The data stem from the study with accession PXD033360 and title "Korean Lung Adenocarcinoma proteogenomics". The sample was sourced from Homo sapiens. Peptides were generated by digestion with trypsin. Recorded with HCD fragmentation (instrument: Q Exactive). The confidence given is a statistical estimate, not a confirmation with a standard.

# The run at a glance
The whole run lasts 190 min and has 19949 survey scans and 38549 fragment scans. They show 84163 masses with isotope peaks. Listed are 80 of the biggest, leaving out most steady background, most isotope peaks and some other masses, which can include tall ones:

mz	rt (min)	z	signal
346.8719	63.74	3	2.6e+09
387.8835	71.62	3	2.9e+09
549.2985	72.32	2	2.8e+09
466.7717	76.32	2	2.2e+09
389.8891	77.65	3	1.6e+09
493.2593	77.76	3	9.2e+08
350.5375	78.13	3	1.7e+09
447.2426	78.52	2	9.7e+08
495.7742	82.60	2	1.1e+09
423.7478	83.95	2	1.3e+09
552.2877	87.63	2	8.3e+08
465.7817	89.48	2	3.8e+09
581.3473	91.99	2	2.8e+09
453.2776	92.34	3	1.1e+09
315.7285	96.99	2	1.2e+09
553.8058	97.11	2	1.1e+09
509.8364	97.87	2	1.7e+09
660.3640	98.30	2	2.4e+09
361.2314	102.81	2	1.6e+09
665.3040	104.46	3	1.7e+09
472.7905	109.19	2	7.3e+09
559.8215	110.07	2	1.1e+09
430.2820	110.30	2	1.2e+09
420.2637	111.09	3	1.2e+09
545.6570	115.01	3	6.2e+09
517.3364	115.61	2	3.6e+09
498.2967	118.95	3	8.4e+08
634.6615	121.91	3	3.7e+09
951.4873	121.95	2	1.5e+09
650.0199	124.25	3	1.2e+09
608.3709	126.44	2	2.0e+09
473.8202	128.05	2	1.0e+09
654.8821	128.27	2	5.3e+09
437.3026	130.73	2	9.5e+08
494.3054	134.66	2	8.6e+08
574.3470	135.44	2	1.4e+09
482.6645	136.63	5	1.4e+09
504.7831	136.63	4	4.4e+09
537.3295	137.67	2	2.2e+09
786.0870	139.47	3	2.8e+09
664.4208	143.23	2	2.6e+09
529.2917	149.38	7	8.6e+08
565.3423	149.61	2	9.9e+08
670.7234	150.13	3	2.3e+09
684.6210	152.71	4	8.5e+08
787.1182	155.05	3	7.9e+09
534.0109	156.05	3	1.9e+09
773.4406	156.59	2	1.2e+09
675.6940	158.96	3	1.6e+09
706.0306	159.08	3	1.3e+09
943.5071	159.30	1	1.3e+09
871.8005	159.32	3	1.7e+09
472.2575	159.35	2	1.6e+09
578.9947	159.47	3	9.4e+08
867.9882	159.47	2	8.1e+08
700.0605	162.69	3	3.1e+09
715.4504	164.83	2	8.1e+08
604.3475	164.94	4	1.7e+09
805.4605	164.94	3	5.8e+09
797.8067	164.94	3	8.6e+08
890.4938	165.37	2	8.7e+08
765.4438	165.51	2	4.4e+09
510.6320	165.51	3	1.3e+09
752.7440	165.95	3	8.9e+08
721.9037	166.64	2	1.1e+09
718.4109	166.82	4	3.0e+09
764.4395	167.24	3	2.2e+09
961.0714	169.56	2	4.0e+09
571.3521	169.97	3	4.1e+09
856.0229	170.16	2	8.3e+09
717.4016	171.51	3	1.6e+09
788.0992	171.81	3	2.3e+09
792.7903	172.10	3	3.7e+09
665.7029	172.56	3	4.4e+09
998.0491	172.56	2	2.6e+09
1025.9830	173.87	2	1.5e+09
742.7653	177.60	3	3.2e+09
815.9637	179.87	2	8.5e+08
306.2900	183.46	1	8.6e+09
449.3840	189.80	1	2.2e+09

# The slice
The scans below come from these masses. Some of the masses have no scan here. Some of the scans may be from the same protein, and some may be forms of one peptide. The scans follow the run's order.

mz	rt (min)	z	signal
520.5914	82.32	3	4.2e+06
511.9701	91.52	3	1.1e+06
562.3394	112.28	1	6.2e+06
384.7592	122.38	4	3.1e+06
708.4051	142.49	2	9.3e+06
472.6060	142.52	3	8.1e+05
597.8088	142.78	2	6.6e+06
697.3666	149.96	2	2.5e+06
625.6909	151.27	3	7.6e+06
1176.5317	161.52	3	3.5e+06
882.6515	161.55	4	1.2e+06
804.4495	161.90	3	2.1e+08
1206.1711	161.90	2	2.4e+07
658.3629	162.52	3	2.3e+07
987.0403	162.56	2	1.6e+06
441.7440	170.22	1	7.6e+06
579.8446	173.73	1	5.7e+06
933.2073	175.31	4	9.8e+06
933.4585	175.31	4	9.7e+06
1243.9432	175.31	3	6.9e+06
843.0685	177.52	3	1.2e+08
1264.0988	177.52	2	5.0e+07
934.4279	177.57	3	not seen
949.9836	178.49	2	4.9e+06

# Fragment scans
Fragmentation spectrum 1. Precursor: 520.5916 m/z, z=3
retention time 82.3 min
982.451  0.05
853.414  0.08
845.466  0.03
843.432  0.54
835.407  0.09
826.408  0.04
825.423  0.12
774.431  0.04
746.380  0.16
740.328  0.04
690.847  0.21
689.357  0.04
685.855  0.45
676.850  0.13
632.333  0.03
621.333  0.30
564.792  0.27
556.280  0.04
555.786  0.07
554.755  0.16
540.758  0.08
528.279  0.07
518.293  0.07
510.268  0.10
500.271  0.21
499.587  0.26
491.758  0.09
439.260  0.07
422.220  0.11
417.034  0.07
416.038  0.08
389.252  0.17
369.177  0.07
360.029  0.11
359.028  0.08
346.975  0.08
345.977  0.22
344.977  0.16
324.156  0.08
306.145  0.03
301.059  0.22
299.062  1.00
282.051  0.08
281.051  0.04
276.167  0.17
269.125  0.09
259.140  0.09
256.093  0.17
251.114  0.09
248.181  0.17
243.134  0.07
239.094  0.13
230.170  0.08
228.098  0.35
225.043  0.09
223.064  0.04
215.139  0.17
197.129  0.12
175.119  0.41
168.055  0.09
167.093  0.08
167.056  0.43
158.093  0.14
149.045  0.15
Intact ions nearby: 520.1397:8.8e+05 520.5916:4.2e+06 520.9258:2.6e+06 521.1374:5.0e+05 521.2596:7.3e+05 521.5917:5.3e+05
Assigned peaks: -
Possible peptides: no reliable match

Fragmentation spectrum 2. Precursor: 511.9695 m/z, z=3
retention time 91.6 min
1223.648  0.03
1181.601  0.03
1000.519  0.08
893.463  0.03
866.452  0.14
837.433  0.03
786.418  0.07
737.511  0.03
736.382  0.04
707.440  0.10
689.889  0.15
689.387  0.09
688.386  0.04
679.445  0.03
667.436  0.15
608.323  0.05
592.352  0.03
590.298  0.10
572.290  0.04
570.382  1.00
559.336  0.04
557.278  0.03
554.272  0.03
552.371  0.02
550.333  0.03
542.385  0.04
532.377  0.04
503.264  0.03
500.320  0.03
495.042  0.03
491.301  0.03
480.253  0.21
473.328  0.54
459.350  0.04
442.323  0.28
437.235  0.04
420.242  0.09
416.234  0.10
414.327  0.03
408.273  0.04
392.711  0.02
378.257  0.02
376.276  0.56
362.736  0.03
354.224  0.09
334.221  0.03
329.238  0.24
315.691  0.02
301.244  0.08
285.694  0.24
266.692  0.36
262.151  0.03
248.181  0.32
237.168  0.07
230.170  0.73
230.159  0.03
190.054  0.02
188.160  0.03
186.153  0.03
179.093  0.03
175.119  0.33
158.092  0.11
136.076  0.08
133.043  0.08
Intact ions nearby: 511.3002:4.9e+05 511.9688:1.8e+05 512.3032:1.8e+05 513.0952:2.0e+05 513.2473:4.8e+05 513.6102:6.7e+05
Assigned peaks: 376.276 (y1+), 473.328 (y2+), 237.168 (y2++), 285.694 (y3++), 667.436 (y4+), 334.221 (y4++), 329.238 (b1+), 442.323 (b2+), 570.382 (b3+), 707.440 (b4+), 354.224 (b4++), 552.371 (b3-H2O+), 301.244 (a1+), 414.327 (a2+), 542.385 (a3+), 679.445 (a4+), 133.043 (imm. C(cam)), 230.170 (whole tag)
Possible peptides:
1. [TMT6plex]-VIQHC[Carbamidomethyl]PPPK[TMT6plex] [99%]
Source protein: Inactive tyrosine-protein kinase transmembrane receptor ROR1 (ROR1, Q01973)

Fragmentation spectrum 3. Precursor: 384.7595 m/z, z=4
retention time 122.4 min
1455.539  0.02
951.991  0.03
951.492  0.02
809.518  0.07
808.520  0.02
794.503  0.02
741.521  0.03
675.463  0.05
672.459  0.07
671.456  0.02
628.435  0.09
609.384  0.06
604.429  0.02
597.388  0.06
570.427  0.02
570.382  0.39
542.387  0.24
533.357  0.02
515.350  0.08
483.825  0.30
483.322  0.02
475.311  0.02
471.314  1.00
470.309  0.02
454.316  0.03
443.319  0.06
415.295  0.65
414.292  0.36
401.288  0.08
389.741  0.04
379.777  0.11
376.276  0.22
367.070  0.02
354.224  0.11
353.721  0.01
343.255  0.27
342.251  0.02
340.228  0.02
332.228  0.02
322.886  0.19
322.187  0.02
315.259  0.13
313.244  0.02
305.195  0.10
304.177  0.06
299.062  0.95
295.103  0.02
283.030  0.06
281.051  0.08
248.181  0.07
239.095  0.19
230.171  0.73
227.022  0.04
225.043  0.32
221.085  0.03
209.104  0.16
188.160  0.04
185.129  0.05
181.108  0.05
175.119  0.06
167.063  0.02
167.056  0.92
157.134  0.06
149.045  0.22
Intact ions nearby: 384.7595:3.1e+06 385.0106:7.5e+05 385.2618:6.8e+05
Assigned peaks: 376.276 (y1+), 379.777 (y4++), 415.295 (y5++), 483.825 (y6++), 322.886 (y6+++), 533.357 (y7++), 597.388 (y9++), 343.255 (b1+), 414.292 (b2+), 471.314 (b3+), 570.382 (b4+), 354.224 (b5++), 389.741 (b6++), 515.350 (y2-NH3+), 628.435 (y3-NH3+), 741.521 (y4-NH3+), 475.311 (y6-NH3++), 315.259 (a1+), 443.319 (a3+), 542.387 (a4+), 157.134 (internal-AL-CO), 181.108 (internal-HA-CO), 185.129 (internal-AL), 209.104 (internal-HA), 322.187 (internal-HAL), 454.316 (internal-ALLR), 230.171 (whole tag)
Possible peptides:
1. [TMT6plex]-LAGVHALLRK[TMT6plex] [99%]
Source protein: Vacuolar protein sorting-associated protein 51 homolog (VPS51, Q9UID3)

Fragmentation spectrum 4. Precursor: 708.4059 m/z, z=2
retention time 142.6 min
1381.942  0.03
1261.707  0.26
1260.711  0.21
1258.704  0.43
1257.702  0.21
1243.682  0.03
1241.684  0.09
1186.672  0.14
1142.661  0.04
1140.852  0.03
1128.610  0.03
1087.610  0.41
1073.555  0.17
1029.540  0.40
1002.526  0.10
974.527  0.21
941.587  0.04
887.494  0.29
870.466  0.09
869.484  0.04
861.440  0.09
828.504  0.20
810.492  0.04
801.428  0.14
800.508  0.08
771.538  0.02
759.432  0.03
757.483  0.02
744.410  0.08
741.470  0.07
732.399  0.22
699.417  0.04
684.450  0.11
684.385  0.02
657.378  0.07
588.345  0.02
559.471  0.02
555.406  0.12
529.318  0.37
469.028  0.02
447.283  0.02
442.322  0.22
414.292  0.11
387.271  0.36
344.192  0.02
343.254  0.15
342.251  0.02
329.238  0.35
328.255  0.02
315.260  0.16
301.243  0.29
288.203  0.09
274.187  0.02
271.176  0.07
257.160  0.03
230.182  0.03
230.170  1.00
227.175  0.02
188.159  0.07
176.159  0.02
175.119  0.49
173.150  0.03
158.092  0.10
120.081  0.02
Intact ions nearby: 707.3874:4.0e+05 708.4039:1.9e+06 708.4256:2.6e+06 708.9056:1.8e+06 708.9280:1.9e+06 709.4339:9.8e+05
Assigned peaks: 175.119 (y1+), 288.203 (y2+), 387.271 (y3+), 759.432 (y7+), 887.494 (y8+), 1002.526 (y9+), 1073.555 (y10+), 343.254 (b1+), 414.292 (b2+), 529.318 (b3+), 657.378 (b4+), 744.410 (b5+), 801.428 (b6+), 1029.540 (b8+), 1128.610 (b9+), 1241.684 (b10+), 158.092 (y1-NH3+), 271.176 (y2-NH3+), 869.484 (y8-H2O+), 870.466 (y8-NH3+), 315.260 (a1+), 230.170 (whole tag)
Possible peptides:
1. [TMT6plex]-LADQSGLDVIR [99%]
Source protein: Large ribosomal subunit protein mL43 (MRPL43, Q8N983)
Apparently also in the isolation window: [TMT6plex]-VLIEGSINSVR/2 at m/z 708.43, with 274.187 (y2+), 442.322 (b2+), 555.406 (b3+), 588.345 (y5+), 684.450 (b4+), 732.399 (y7+), 741.470 (b5+), 828.504 (b6+), 861.440 (y8+), 941.587 (b7+), 974.527 (y9+), 1087.610 (y10+), 1142.661 (b9+)

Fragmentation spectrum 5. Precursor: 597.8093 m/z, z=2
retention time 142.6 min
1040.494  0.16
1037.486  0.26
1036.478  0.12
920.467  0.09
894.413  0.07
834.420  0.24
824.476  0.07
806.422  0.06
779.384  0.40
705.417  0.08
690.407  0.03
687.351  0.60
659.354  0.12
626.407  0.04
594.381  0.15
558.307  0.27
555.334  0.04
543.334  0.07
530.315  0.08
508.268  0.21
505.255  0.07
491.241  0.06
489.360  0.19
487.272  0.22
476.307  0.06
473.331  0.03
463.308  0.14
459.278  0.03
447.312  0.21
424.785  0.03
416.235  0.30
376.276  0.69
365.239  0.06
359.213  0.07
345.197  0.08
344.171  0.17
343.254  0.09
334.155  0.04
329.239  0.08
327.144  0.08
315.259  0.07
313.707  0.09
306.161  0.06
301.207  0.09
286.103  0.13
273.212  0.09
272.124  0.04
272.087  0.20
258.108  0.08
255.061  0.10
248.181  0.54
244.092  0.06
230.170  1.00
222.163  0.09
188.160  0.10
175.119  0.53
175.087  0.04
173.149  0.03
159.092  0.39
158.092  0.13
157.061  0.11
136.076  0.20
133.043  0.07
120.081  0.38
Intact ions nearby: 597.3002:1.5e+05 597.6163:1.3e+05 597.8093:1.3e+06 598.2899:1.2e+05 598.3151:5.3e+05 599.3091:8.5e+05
Assigned peaks: 175.119 (y1+), 508.268 (y3+), 779.384 (y6+), 894.413 (y7+), 301.207 (b1+), 416.235 (b2+), 487.272 (b3+), 558.307 (b4+), 687.351 (b5+), 834.420 (b6+), 158.092 (y1-NH3+), 344.171 (y2-NH3+), 491.241 (y3-NH3+), 273.212 (a1+), 459.278 (a3+), 530.315 (a4+), 659.354 (a5+), 806.422 (a6+), 258.108 (internal-DAA), 272.124 (internal-AAE), 306.161 (internal-FW-CO), 334.155 (internal-FW), 120.081 (imm. F), 159.092 (imm. W), 230.170 (whole tag)
Possible peptides:
1. [TMT6plex]-ADAAEFWR [99%]
Source protein: E3 ubiquitin-protein ligase CBL (CBL, P22681) (or a close relative)

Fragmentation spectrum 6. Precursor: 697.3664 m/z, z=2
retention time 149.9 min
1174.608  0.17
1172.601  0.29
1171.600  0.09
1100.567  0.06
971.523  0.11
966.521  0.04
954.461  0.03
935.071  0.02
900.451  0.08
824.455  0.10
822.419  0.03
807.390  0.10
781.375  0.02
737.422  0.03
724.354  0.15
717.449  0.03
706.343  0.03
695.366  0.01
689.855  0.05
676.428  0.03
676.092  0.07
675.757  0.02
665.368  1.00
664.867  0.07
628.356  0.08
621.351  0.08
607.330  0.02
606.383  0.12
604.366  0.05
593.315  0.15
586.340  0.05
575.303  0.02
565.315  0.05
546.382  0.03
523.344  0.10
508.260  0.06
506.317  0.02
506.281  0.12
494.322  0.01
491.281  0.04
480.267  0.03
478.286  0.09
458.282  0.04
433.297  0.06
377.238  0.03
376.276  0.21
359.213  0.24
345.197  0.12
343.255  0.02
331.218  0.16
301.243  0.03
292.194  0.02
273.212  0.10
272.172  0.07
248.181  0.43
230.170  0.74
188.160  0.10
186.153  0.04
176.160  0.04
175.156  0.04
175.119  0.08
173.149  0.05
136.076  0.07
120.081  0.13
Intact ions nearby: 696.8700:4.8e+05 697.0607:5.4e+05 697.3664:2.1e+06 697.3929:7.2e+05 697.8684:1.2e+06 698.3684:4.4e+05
Assigned peaks: 376.276 (y1+), 523.344 (y2+), 359.213 (b1+), 506.281 (b2+), 593.315 (b3+), 724.354 (b4+), 506.317 (y2-NH3+), 606.383 (y3-CH4SO+), 737.422 (y4-CH4SO+), 824.455 (y5-CH4SO+), 971.523 (y6-CH4SO+), 575.303 (b3-H2O+), 706.343 (b4-H2O+), 807.390 (b5-CH4SO+), 954.461 (b6-CH4SO+), 331.218 (a1+), 478.286 (a2+), 565.315 (a3+), 665.368 (prec-CH4SO++), 120.081 (imm. F), 230.170 (whole tag)
Possible peptides:
1. [TMT6plex]-EFSMM[Oxidation]FK[TMT6plex] [99%]
Source protein: Spectrin alpha chain, non-erythrocytic 1 (SPTAN1, Q13813)

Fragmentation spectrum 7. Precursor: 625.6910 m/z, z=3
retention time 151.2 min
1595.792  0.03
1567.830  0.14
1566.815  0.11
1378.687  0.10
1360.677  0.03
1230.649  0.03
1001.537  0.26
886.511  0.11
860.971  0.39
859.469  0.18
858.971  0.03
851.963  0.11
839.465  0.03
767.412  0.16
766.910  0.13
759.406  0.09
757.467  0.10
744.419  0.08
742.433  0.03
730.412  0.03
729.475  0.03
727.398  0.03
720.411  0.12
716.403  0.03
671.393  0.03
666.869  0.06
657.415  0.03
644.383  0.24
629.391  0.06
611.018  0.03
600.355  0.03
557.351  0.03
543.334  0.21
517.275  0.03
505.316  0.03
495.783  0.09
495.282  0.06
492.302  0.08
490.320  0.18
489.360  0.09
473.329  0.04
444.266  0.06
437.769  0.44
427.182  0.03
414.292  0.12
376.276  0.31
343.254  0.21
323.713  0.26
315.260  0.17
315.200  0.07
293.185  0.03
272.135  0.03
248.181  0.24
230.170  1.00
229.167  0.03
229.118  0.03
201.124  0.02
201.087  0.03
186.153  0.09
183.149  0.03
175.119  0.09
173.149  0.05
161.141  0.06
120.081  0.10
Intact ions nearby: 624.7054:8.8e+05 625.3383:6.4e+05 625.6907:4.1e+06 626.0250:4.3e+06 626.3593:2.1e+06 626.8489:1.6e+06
Assigned peaks: 376.276 (y1+), 490.320 (y2+), 323.713 (y3++), 437.769 (y5++), 495.282 (y6++), 666.869 (y9++), 766.910 (y11++), 343.254 (b1+), 414.292 (b2+), 543.334 (b3+), 644.383 (b4+), 757.467 (b5+), 886.511 (b6+), 1001.537 (b7+), 629.391 (y3-NH3+), 315.200 (y3-NH3++), 744.419 (y4-NH3+), 315.260 (a1+), 729.475 (a5+), 201.087 (internal-AE), 201.124 (internal-DL-CO), 229.118 (internal-DL), 272.135 (internal-DR), 230.170 (whole tag), 767.412 (y11++ M+1)
Possible peptides:
1. [TMT6plex]-IAETLEDLDRNK[TMT6plex] [99%]
Source protein: Reticulocalbin-3 (RCN3, Q96D15)

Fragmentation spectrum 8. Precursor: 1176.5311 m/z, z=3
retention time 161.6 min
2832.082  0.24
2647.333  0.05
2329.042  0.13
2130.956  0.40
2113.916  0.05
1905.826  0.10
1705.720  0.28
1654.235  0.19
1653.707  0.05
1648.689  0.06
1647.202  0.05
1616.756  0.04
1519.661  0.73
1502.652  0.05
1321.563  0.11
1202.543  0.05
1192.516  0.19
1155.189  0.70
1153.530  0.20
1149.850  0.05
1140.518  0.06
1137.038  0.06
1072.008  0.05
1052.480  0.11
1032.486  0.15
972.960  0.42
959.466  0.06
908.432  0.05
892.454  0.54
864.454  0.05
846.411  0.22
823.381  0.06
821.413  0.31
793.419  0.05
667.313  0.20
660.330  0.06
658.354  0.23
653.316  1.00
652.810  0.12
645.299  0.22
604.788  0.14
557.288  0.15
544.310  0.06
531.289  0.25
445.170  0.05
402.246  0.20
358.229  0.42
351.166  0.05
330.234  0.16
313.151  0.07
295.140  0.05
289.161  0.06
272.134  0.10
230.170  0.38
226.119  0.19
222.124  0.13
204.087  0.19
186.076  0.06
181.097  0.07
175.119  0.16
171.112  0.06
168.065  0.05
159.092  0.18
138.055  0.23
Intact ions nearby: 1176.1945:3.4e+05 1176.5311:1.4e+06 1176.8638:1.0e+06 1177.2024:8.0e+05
Assigned peaks: 175.119 (y1+), 289.161 (y2+), 402.246 (y3+), 531.289 (y4+), 660.330 (y5+), 846.411 (y6+), 1032.486 (y7+), 1192.516 (y8+), 1321.563 (y9+), 1519.661 (y11+), 1648.689 (y12+), 1705.720 (y13+), 1905.826 (y15+), 2130.956 (y17+), 2329.042 (y19+), 358.229 (b1+), 544.310 (b2+), 658.354 (b3+), 821.413 (b4+), 892.454 (b5+), 1052.480 (b6+), 272.134 (y2-NH3+), 1502.652 (y11-NH3+), 2113.916 (y17-NH3+), 330.234 (a1+), 793.419 (a4+), 864.454 (a5+), 1155.189 (prec-CH4SO+++), 171.112 (internal-LG), 226.119 (internal-PQ), 295.140 (internal-PQS-H2O), 313.151 (internal-PQS), 445.170 (internal-WEE), 159.092 (imm. W), 230.170 (whole tag)
Possible peptides:
1. [TMT6plex]-QWNYAC[Carbamidomethyl]M[Oxidation]PTPQSLGEPTEC[Carbamidomethyl]WWEEINR [99%]
Source protein: Dermatopontin (DPT, Q07507)

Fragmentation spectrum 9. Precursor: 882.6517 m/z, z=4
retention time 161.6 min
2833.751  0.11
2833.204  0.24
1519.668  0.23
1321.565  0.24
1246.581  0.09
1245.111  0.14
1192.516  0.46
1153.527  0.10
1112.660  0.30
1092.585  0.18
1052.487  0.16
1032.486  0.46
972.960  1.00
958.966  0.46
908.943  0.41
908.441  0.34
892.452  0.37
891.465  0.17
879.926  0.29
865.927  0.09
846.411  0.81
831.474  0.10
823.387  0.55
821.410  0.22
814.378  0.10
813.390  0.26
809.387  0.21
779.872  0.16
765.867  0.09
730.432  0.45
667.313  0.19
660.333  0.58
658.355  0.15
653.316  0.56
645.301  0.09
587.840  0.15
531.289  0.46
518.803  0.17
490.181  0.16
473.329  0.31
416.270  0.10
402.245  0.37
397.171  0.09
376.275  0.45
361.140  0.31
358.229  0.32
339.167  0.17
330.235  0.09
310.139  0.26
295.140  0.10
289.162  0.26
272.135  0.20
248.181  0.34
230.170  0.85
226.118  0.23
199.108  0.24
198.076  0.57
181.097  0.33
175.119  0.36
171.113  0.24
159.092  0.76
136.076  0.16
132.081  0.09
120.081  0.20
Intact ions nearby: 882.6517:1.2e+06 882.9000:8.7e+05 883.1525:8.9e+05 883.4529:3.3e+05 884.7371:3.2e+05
The same neutral mass as scan 8, in a different charge state and at about the same time. The peaks in common include scan 8's y3+, y4+, y5+, y6+, y7+, y8+, y9+ and y11+.
Assigned peaks: 175.119 (y1+), 289.162 (y2+), 402.245 (y3+), 531.289 (y4+), 660.333 (y5+), 846.411 (y6+), 1032.486 (y7+), 1192.516 (y8+), 1321.565 (y9+), 1519.668 (y11+), 358.229 (b1+), 658.355 (b3+), 821.410 (b4+), 892.452 (b5+), 1052.487 (b6+), 272.135 (y2-NH3+), 330.235 (a1+), 136.076 (imm. Y), 159.092 (imm. W), 230.170 (whole tag)
Possible peptides:
1. [TMT6plex]-QWNYAC[Carbamidomethyl]M[Oxidation]PTPQSLGEPTEC[Carbamidomethyl]WWEEINR [90%]
Source protein: Dermatopontin (DPT, Q07507)

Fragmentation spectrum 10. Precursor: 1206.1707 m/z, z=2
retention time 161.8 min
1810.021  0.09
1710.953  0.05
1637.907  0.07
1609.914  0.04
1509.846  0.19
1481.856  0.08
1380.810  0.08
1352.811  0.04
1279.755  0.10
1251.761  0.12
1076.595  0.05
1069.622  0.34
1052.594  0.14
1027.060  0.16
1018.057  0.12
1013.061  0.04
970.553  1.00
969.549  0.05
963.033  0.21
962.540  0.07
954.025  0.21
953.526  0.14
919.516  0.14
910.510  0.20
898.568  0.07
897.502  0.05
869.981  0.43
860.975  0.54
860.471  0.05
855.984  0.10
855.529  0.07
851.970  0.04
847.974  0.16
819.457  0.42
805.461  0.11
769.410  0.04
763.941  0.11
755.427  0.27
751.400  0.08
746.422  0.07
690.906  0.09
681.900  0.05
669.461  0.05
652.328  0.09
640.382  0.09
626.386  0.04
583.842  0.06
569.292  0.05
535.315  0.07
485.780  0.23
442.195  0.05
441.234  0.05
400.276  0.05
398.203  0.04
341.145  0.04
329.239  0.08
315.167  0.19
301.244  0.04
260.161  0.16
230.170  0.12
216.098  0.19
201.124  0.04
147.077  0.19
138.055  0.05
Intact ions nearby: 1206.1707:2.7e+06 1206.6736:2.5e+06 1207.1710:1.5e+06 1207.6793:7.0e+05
Assigned peaks: 147.077 (y1+), 260.161 (y2+), 329.239 (b1+), 400.276 (b2+), 669.461 (b4+), 855.529 (b6+), 970.553 (b7+), 1069.622 (b8+), 1279.755 (b10+), 640.382 (b10++), 1380.810 (b11+), 690.906 (b11++), 1509.846 (b12+), 755.427 (b12++), 1637.907 (b13+), 819.457 (b13++), 869.981 (b14++), 919.516 (b15++), 963.033 (b16++), 1027.060 (b17++), 1076.595 (b18++), 953.526 (b7-NH3+), 1052.594 (b8-NH3+), 681.900 (b11-H2O++), 746.422 (b12-H2O++), 860.975 (b14-H2O++), 910.510 (b15-H2O++), 954.025 (b16-H2O++), 1018.057 (b17-H2O++), 301.244 (a1+), 1251.761 (a10+), 1352.811 (a11+), 1481.856 (a12+), 1609.914 (a13+), 201.124 (internal-TV), 216.098 (internal-SQ), 315.167 (internal-VSQ), 441.234 (internal-PLTE), 569.292 (internal-PLTEQ), 230.170 (whole tag)
Possible peptides:
1. [TMT6plex]-VALRGEDVPLTEQTVSQVLQ [99%]
Source protein: Coatomer subunit zeta-1 (COPZ1, P61923)

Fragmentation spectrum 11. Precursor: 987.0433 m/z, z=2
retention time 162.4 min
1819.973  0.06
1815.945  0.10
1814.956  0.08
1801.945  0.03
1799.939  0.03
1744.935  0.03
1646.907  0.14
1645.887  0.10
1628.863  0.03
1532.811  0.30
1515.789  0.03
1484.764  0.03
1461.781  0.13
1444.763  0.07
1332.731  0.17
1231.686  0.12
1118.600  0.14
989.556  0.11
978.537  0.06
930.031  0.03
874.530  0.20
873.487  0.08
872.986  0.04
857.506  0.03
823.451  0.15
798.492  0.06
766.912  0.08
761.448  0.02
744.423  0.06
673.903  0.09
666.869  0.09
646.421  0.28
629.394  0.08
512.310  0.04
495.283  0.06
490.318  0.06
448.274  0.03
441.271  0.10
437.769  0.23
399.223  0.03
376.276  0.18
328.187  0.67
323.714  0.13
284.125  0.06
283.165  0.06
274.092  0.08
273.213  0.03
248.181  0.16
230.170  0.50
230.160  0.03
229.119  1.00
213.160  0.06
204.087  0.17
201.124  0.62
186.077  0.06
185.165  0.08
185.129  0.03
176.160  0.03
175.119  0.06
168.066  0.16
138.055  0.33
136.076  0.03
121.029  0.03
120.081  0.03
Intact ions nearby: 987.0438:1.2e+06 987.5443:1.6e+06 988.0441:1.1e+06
Compared with scan 7, the neutral mass is about 98.02 Da heavier. Shared peaks include scan 7's y1+, y2+, y9++ and y11++. Moved by the same mass: scan 7's b1+ to 441.271 (b4+ here), b2+ to 512.310 (b5+ here).
Assigned peaks: 376.276 (y1+), 490.318 (y2+), 646.421 (y3+), 761.448 (y4+), 874.530 (y5+), 989.556 (y6+), 1118.600 (y7+), 1231.686 (y8+), 1332.731 (y9+), 666.869 (y9++), 1461.781 (y10+), 1532.811 (y11+), 766.912 (y11++), 1645.887 (y12+), 823.451 (y12++), 872.986 (y13++), 229.119 (b2+), 328.187 (b3+), 441.271 (b4+), 512.310 (b5+), 629.394 (y3-NH3+), 744.423 (y4-NH3+), 857.506 (y5-NH3+), 1515.789 (y11-NH3+), 1628.863 (y12-NH3+), 201.124 (a2+), 978.537 (prec-NH3++), 185.129 (internal-IA), 185.165 (internal-IV-CO), 213.160 (internal-IV), 230.170 (whole tag)
Possible peptides:
1. DIVIAETLEDLDRNK[TMT6plex] [99%]
Source protein: Reticulocalbin-3 (RCN3, Q96D15)

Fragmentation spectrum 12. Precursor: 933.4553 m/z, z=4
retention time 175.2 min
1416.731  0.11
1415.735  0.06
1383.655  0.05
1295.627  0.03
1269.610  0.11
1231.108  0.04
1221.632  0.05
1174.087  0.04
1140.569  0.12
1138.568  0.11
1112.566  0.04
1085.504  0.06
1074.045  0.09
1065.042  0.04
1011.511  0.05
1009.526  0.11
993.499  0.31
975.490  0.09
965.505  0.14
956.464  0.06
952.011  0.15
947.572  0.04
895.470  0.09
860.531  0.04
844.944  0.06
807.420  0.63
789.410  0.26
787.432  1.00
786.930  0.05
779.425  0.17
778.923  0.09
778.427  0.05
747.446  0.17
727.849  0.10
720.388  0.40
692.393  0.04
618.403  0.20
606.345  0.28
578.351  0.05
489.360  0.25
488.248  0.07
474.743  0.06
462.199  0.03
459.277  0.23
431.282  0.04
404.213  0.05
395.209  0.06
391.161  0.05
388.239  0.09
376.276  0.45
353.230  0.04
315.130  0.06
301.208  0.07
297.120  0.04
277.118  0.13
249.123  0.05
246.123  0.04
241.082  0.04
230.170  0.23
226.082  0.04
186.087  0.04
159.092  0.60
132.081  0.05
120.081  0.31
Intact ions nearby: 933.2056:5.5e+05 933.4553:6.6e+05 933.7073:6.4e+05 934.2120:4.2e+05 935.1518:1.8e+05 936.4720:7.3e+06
Assigned peaks: 376.276 (y1+), 489.360 (y2+), 618.403 (y3+), 747.446 (y4+), 860.531 (y5+), 1221.632 (y8+), 787.432 (y11++), 844.944 (y12++), 895.470 (y13++), 952.011 (y14++), 1009.526 (y15++), 1074.045 (y16++), 1138.568 (y17++), 1174.087 (y18++), 1231.108 (y19++), 1295.627 (y20++), 301.208 (b1+), 388.239 (b2+), 459.277 (b3+), 606.345 (b4+), 720.388 (b5+), 807.420 (b6+), 993.499 (b7+), 1140.569 (b8+), 1269.610 (b9+), 1383.655 (b10+), 778.427 (y11-H2O++), 778.923 (y11-NH3++), 1065.042 (y16-H2O++), 789.410 (b6-H2O+), 975.490 (b7-H2O+), 431.282 (a3+), 578.351 (a4+), 692.393 (a5+), 779.425 (a6+), 965.505 (a7+), 1112.566 (a8+), 186.087 (internal-NA), 249.123 (internal-FE-CO), 277.118 (internal-FE), 297.120 (internal-ENA-H2O), 315.130 (internal-ENA), 353.230 (internal-PVR), 391.161 (internal-FEN), 462.199 (internal-FENA), 120.081 (imm. F), 159.092 (imm. W), 230.170 (whole tag)
Possible peptides:
1. [TMT6plex]-ASAFNSWFENAEEDLTDPVRC[Carbamidomethyl]NSLEEIK[TMT6plex] at M+1 [99%]
Source protein: Spectrin alpha chain, non-erythrocytic 1 (SPTAN1, Q13813)

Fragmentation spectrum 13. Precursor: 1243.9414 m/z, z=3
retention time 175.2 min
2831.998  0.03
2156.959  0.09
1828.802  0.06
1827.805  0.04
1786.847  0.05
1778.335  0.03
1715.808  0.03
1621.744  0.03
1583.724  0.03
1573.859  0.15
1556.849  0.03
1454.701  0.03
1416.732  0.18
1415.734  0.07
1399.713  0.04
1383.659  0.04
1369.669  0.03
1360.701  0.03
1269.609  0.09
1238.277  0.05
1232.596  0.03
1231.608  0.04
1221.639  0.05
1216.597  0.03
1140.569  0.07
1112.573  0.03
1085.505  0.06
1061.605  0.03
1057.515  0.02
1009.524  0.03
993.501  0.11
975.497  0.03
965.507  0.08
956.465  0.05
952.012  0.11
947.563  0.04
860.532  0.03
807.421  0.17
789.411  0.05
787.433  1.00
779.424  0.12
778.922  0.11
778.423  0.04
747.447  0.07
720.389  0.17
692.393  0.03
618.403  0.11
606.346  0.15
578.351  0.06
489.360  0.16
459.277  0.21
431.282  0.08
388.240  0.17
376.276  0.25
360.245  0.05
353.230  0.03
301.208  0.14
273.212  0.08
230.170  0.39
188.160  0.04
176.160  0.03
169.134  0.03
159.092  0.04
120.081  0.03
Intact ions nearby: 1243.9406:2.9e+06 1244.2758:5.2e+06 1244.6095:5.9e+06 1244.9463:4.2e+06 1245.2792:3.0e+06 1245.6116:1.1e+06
Assigned peaks: 376.276 (y1+), 489.360 (y2+), 618.403 (y3+), 747.447 (y4+), 860.532 (y5+), 947.563 (y6+), 1061.605 (y7+), 1221.639 (y8+), 1573.859 (y11+), 787.433 (y11++), 952.012 (y14++), 1009.524 (y15++), 301.208 (b1+), 388.240 (b2+), 459.277 (b3+), 606.346 (b4+), 720.389 (b5+), 807.421 (b6+), 993.501 (b7+), 1140.569 (b8+), 1269.609 (b9+), 1383.659 (b10+), 1454.701 (b11+), 1583.724 (b12+), 1827.805 (b14+), 2156.959 (b17+), 1360.701 (y9-NH3+), 778.423 (y11-H2O++), 778.922 (y11-NH3++), 789.411 (b6-H2O+), 975.497 (b7-H2O+), 273.212 (a1+), 360.245 (a2+), 431.282 (a3+), 578.351 (a4+), 692.393 (a5+), 779.424 (a6+), 965.507 (a7+), 1112.573 (a8+), 1238.277 (prec-NH3+++), 353.230 (internal-PVR), 120.081 (imm. F), 159.092 (imm. W), 230.170 (whole tag), 1828.802 (b14+ M+1)
Possible peptides:
1. [TMT6plex]-ASAFNSWFENAEEDLTDPVRC[Carbamidomethyl]NSLEEIK[TMT6plex] [99%]
Source protein: Spectrin alpha chain, non-erythrocytic 1 (SPTAN1, Q13813)

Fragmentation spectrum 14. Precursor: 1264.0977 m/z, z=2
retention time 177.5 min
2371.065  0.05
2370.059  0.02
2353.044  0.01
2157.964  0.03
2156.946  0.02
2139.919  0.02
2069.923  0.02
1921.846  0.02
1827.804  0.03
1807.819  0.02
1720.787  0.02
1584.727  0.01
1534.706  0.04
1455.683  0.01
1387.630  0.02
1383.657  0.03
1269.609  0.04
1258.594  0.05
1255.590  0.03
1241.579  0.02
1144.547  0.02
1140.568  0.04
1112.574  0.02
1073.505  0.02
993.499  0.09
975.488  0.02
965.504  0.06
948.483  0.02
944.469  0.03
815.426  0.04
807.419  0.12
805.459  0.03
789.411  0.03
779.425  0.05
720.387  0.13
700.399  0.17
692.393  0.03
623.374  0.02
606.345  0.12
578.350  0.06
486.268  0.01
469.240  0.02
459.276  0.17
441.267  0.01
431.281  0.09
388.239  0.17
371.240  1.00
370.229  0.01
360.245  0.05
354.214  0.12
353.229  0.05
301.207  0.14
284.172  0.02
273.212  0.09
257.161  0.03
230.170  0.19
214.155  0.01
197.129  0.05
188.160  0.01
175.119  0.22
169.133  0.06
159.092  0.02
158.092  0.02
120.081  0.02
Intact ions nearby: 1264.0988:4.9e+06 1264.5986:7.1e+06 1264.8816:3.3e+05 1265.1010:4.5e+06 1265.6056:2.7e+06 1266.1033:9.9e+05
Against scan 13, this peptide measures about 1202.62 Da lighter. The peaks in common include scan 13's b5+, b6+, b7+, b8+, b9+, b10+, b14+ and b17+. Shifted by that mass: that scan's y11+ to 371.240 (y3+ here).
Assigned peaks: 175.119 (y1+), 371.240 (y3+), 486.268 (y4+), 700.399 (y6+), 815.426 (y7+), 944.469 (y8+), 1073.505 (y9+), 1144.547 (y10+), 1258.594 (y11+), 1387.630 (y12+), 1534.706 (y13+), 1720.787 (y14+), 1807.819 (y15+), 1921.846 (y16+), 301.207 (b1+), 388.239 (b2+), 459.276 (b3+), 606.345 (b4+), 720.387 (b5+), 807.419 (b6+), 993.499 (b7+), 1140.568 (b8+), 1269.609 (b9+), 1383.657 (b10+), 1827.804 (b14+), 2156.946 (b17+), 158.092 (y1-NH3+), 257.161 (y2-NH3+), 353.229 (y3-H2O+), 354.214 (y3-NH3+), 469.240 (y4-NH3+), 370.229 (b2-H2O+), 441.267 (b3-H2O+), 789.411 (b6-H2O+), 975.488 (b7-H2O+), 273.212 (a1+), 360.245 (a2+), 431.281 (a3+), 578.350 (a4+), 692.393 (a5+), 779.425 (a6+), 965.504 (a7+), 1112.574 (a8+), 1255.590 (prec-NH3++), 169.133 (internal-PV-CO), 197.129 (internal-PV), 120.081 (imm. F), 159.092 (imm. W), 230.170 (whole tag), 2157.964 (b17+ M+1)
Possible peptides:
1. [TMT6plex]-ASAFNSWFENAEEDLTDPVR [99%]
Source protein: Spectrin alpha chain, non-erythrocytic 1 (SPTAN1, Q13813)

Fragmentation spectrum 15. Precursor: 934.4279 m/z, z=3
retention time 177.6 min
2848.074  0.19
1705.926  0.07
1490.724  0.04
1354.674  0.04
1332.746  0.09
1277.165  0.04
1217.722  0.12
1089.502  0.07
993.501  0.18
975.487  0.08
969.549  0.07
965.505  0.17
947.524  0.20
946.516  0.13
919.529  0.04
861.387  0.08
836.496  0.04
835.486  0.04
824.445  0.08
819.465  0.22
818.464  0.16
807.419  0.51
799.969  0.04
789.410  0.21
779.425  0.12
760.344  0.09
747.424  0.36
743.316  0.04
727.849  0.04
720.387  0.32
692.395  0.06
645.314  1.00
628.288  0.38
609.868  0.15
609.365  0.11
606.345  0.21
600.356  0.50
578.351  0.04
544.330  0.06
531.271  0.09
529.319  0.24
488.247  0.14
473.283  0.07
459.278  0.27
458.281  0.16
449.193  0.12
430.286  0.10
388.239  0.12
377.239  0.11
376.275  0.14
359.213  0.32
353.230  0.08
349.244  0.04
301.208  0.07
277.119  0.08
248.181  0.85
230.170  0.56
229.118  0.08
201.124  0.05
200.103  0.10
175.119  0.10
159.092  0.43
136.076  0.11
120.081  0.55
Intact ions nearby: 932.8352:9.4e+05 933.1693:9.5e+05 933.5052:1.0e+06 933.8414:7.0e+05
Compared with scan 14, the neutral mass is about 274.08 Da heavier. The peaks in common include scan 14's b1+, b2+, b3+, b4+, b5+, b6+ and b7+. Shifted by that mass: that scan's y1+ to 449.193 (y3+ here), y3+ to 645.314 (y5+ here), y4+ to 760.344 (y6+ here), y7+ to 1089.502 (y9+ here).
Assigned peaks: 449.193 (y3+), 645.314 (y5+), 760.344 (y6+), 861.387 (y7+), 1089.502 (y9+), 301.208 (b1+), 388.239 (b2+), 459.278 (b3+), 606.345 (b4+), 720.387 (b5+), 807.419 (b6+), 993.501 (b7+), 628.288 (y5-NH3+), 743.316 (y6-NH3+), 789.410 (b6-H2O+), 975.487 (b7-H2O+), 578.351 (a4+), 692.395 (a5+), 779.425 (a6+), 965.505 (a7+), 201.124 (internal-DL-CO), 229.118 (internal-DL), 277.119 (internal-FE), 353.230 (internal-PVR), 120.081 (imm. F), 159.092 (imm. W), 230.170 (whole tag)
Possible peptides:
1. [TMT6plex]-ASAFNSWFENAEEDLTDPVRC[Carbamidomethyl]N [99%]
Source protein: Spectrin alpha chain, non-erythrocytic 1 (SPTAN1, Q13813)

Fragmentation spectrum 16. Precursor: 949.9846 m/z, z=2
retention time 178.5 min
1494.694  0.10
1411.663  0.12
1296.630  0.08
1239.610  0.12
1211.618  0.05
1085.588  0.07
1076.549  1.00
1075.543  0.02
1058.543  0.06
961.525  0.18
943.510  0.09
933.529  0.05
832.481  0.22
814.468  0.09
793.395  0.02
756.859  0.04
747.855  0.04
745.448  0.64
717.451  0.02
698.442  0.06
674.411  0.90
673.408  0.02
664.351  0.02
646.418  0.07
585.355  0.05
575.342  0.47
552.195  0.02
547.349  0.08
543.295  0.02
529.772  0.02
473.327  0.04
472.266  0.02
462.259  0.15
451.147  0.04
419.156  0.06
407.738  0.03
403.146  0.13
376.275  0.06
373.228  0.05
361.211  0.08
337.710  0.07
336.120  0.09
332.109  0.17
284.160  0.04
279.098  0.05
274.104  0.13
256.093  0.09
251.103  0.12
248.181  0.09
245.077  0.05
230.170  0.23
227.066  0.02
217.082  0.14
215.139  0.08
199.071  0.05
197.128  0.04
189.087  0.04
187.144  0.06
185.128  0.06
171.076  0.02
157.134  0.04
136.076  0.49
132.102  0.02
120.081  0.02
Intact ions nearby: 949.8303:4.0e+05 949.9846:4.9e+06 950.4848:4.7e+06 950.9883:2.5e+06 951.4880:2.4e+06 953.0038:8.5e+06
Assigned peaks: 132.102 (y1+), 361.211 (b1+), 462.259 (b2+), 575.342 (b3+), 674.411 (b4+), 745.448 (b5+), 832.481 (b6+), 961.525 (b7+), 1076.549 (b8+), 1239.610 (b9+), 1296.630 (b10+), 1411.663 (b11+), 185.128 (y2-H2O+), 814.468 (b6-H2O+), 943.510 (b7-H2O+), 1058.543 (b8-H2O+), 1494.694 (b12-H2O+), 547.349 (a3+), 646.418 (a4+), 717.451 (a5+), 933.529 (a7+), 1211.618 (a9+), 187.144 (internal-TL-CO), 189.087 (internal-SE-CO), 197.128 (internal-TL-H2O), 199.071 (internal-SE-H2O), 215.139 (internal-TL), 217.082 (internal-SE), 227.066 (internal-ED-H2O), 245.077 (internal-ED), 251.103 (internal-DY-CO), 256.093 (internal-GDT-H2O), 274.104 (internal-GDT), 279.098 (internal-DY), 332.109 (internal-SED), 336.120 (internal-DYG), 403.146 (internal-ASED), 451.147 (internal-DYGD), 136.076 (imm. Y), 230.170 (whole tag)
Possible peptides:
1. [TMT6plex]-MTLVASEDYGDTLAAI [99%]
Source protein: Spectrin alpha chain, non-erythrocytic 1 (SPTAN1, Q13813)

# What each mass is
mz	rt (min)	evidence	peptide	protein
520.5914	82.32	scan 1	unknown	-
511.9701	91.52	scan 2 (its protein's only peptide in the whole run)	[TMT6plex]-VIQHC[Carbamidomethyl]PPPK[TMT6plex]	ROR1 (rests on one peptide)
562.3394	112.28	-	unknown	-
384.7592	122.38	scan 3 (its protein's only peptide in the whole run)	[TMT6plex]-LAGVHALLRK[TMT6plex]	VPS51 (rests on one peptide)
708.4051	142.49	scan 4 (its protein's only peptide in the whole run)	[TMT6plex]-LADQSGLDVIR	MRPL43 (rests on one peptide)
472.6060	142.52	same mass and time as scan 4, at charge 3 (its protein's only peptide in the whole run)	[TMT6plex]-LADQSGLDVIR	MRPL43 (rests on one peptide)
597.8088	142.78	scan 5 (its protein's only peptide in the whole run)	[TMT6plex]-ADAAEFWR	CBL (or a close relative) (rests on one peptide)
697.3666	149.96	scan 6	[TMT6plex]-EFSMM[Oxidation]FK[TMT6plex]	SPTAN1
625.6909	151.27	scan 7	[TMT6plex]-IAETLEDLDRNK[TMT6plex]	RCN3
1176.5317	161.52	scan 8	[TMT6plex]-QWNYAC[Carbamidomethyl]M[Oxidation]PTPQSLGEPTEC[Carbamidomethyl]WWEEINR	DPT
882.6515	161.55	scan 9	[TMT6plex]-QWNYAC[Carbamidomethyl]M[Oxidation]PTPQSLGEPTEC[Carbamidomethyl]WWEEINR	DPT
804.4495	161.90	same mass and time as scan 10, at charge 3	[TMT6plex]-VALRGEDVPLTEQTVSQVLQ	COPZ1
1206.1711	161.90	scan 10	[TMT6plex]-VALRGEDVPLTEQTVSQVLQ	COPZ1
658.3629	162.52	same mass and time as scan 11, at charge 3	DIVIAETLEDLDRNK[TMT6plex]	RCN3
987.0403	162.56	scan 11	DIVIAETLEDLDRNK[TMT6plex]	RCN3
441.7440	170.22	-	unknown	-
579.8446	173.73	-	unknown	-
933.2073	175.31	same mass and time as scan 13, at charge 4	[TMT6plex]-ASAFNSWFENAEEDLTDPVRC[Carbamidomethyl]NSLEEIK[TMT6plex]	SPTAN1
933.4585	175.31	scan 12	[TMT6plex]-ASAFNSWFENAEEDLTDPVRC[Carbamidomethyl]NSLEEIK[TMT6plex] at M+1	SPTAN1
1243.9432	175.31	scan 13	[TMT6plex]-ASAFNSWFENAEEDLTDPVRC[Carbamidomethyl]NSLEEIK[TMT6plex]	SPTAN1
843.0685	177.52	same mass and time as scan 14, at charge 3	[TMT6plex]-ASAFNSWFENAEEDLTDPVR	SPTAN1
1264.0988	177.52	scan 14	[TMT6plex]-ASAFNSWFENAEEDLTDPVR	SPTAN1
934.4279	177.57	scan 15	[TMT6plex]-ASAFNSWFENAEEDLTDPVRC[Carbamidomethyl]N	SPTAN1
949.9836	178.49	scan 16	[TMT6plex]-MTLVASEDYGDTLAAI	SPTAN1

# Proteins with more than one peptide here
- Scans 6, 12, 13, 14, 15 and 16: 5 peptides of Spectrin alpha chain, non-erythrocytic 1 (SPTAN1, Q13813). These scans cover residues 1890-1905, 2100-2127 and 2327-2333 of its 2472 residues.
- Scans 7 and 11: 2 peptides of Reticulocalbin-3 (RCN3, Q96D15). These scans cover residues 202-216 of its 328 residues.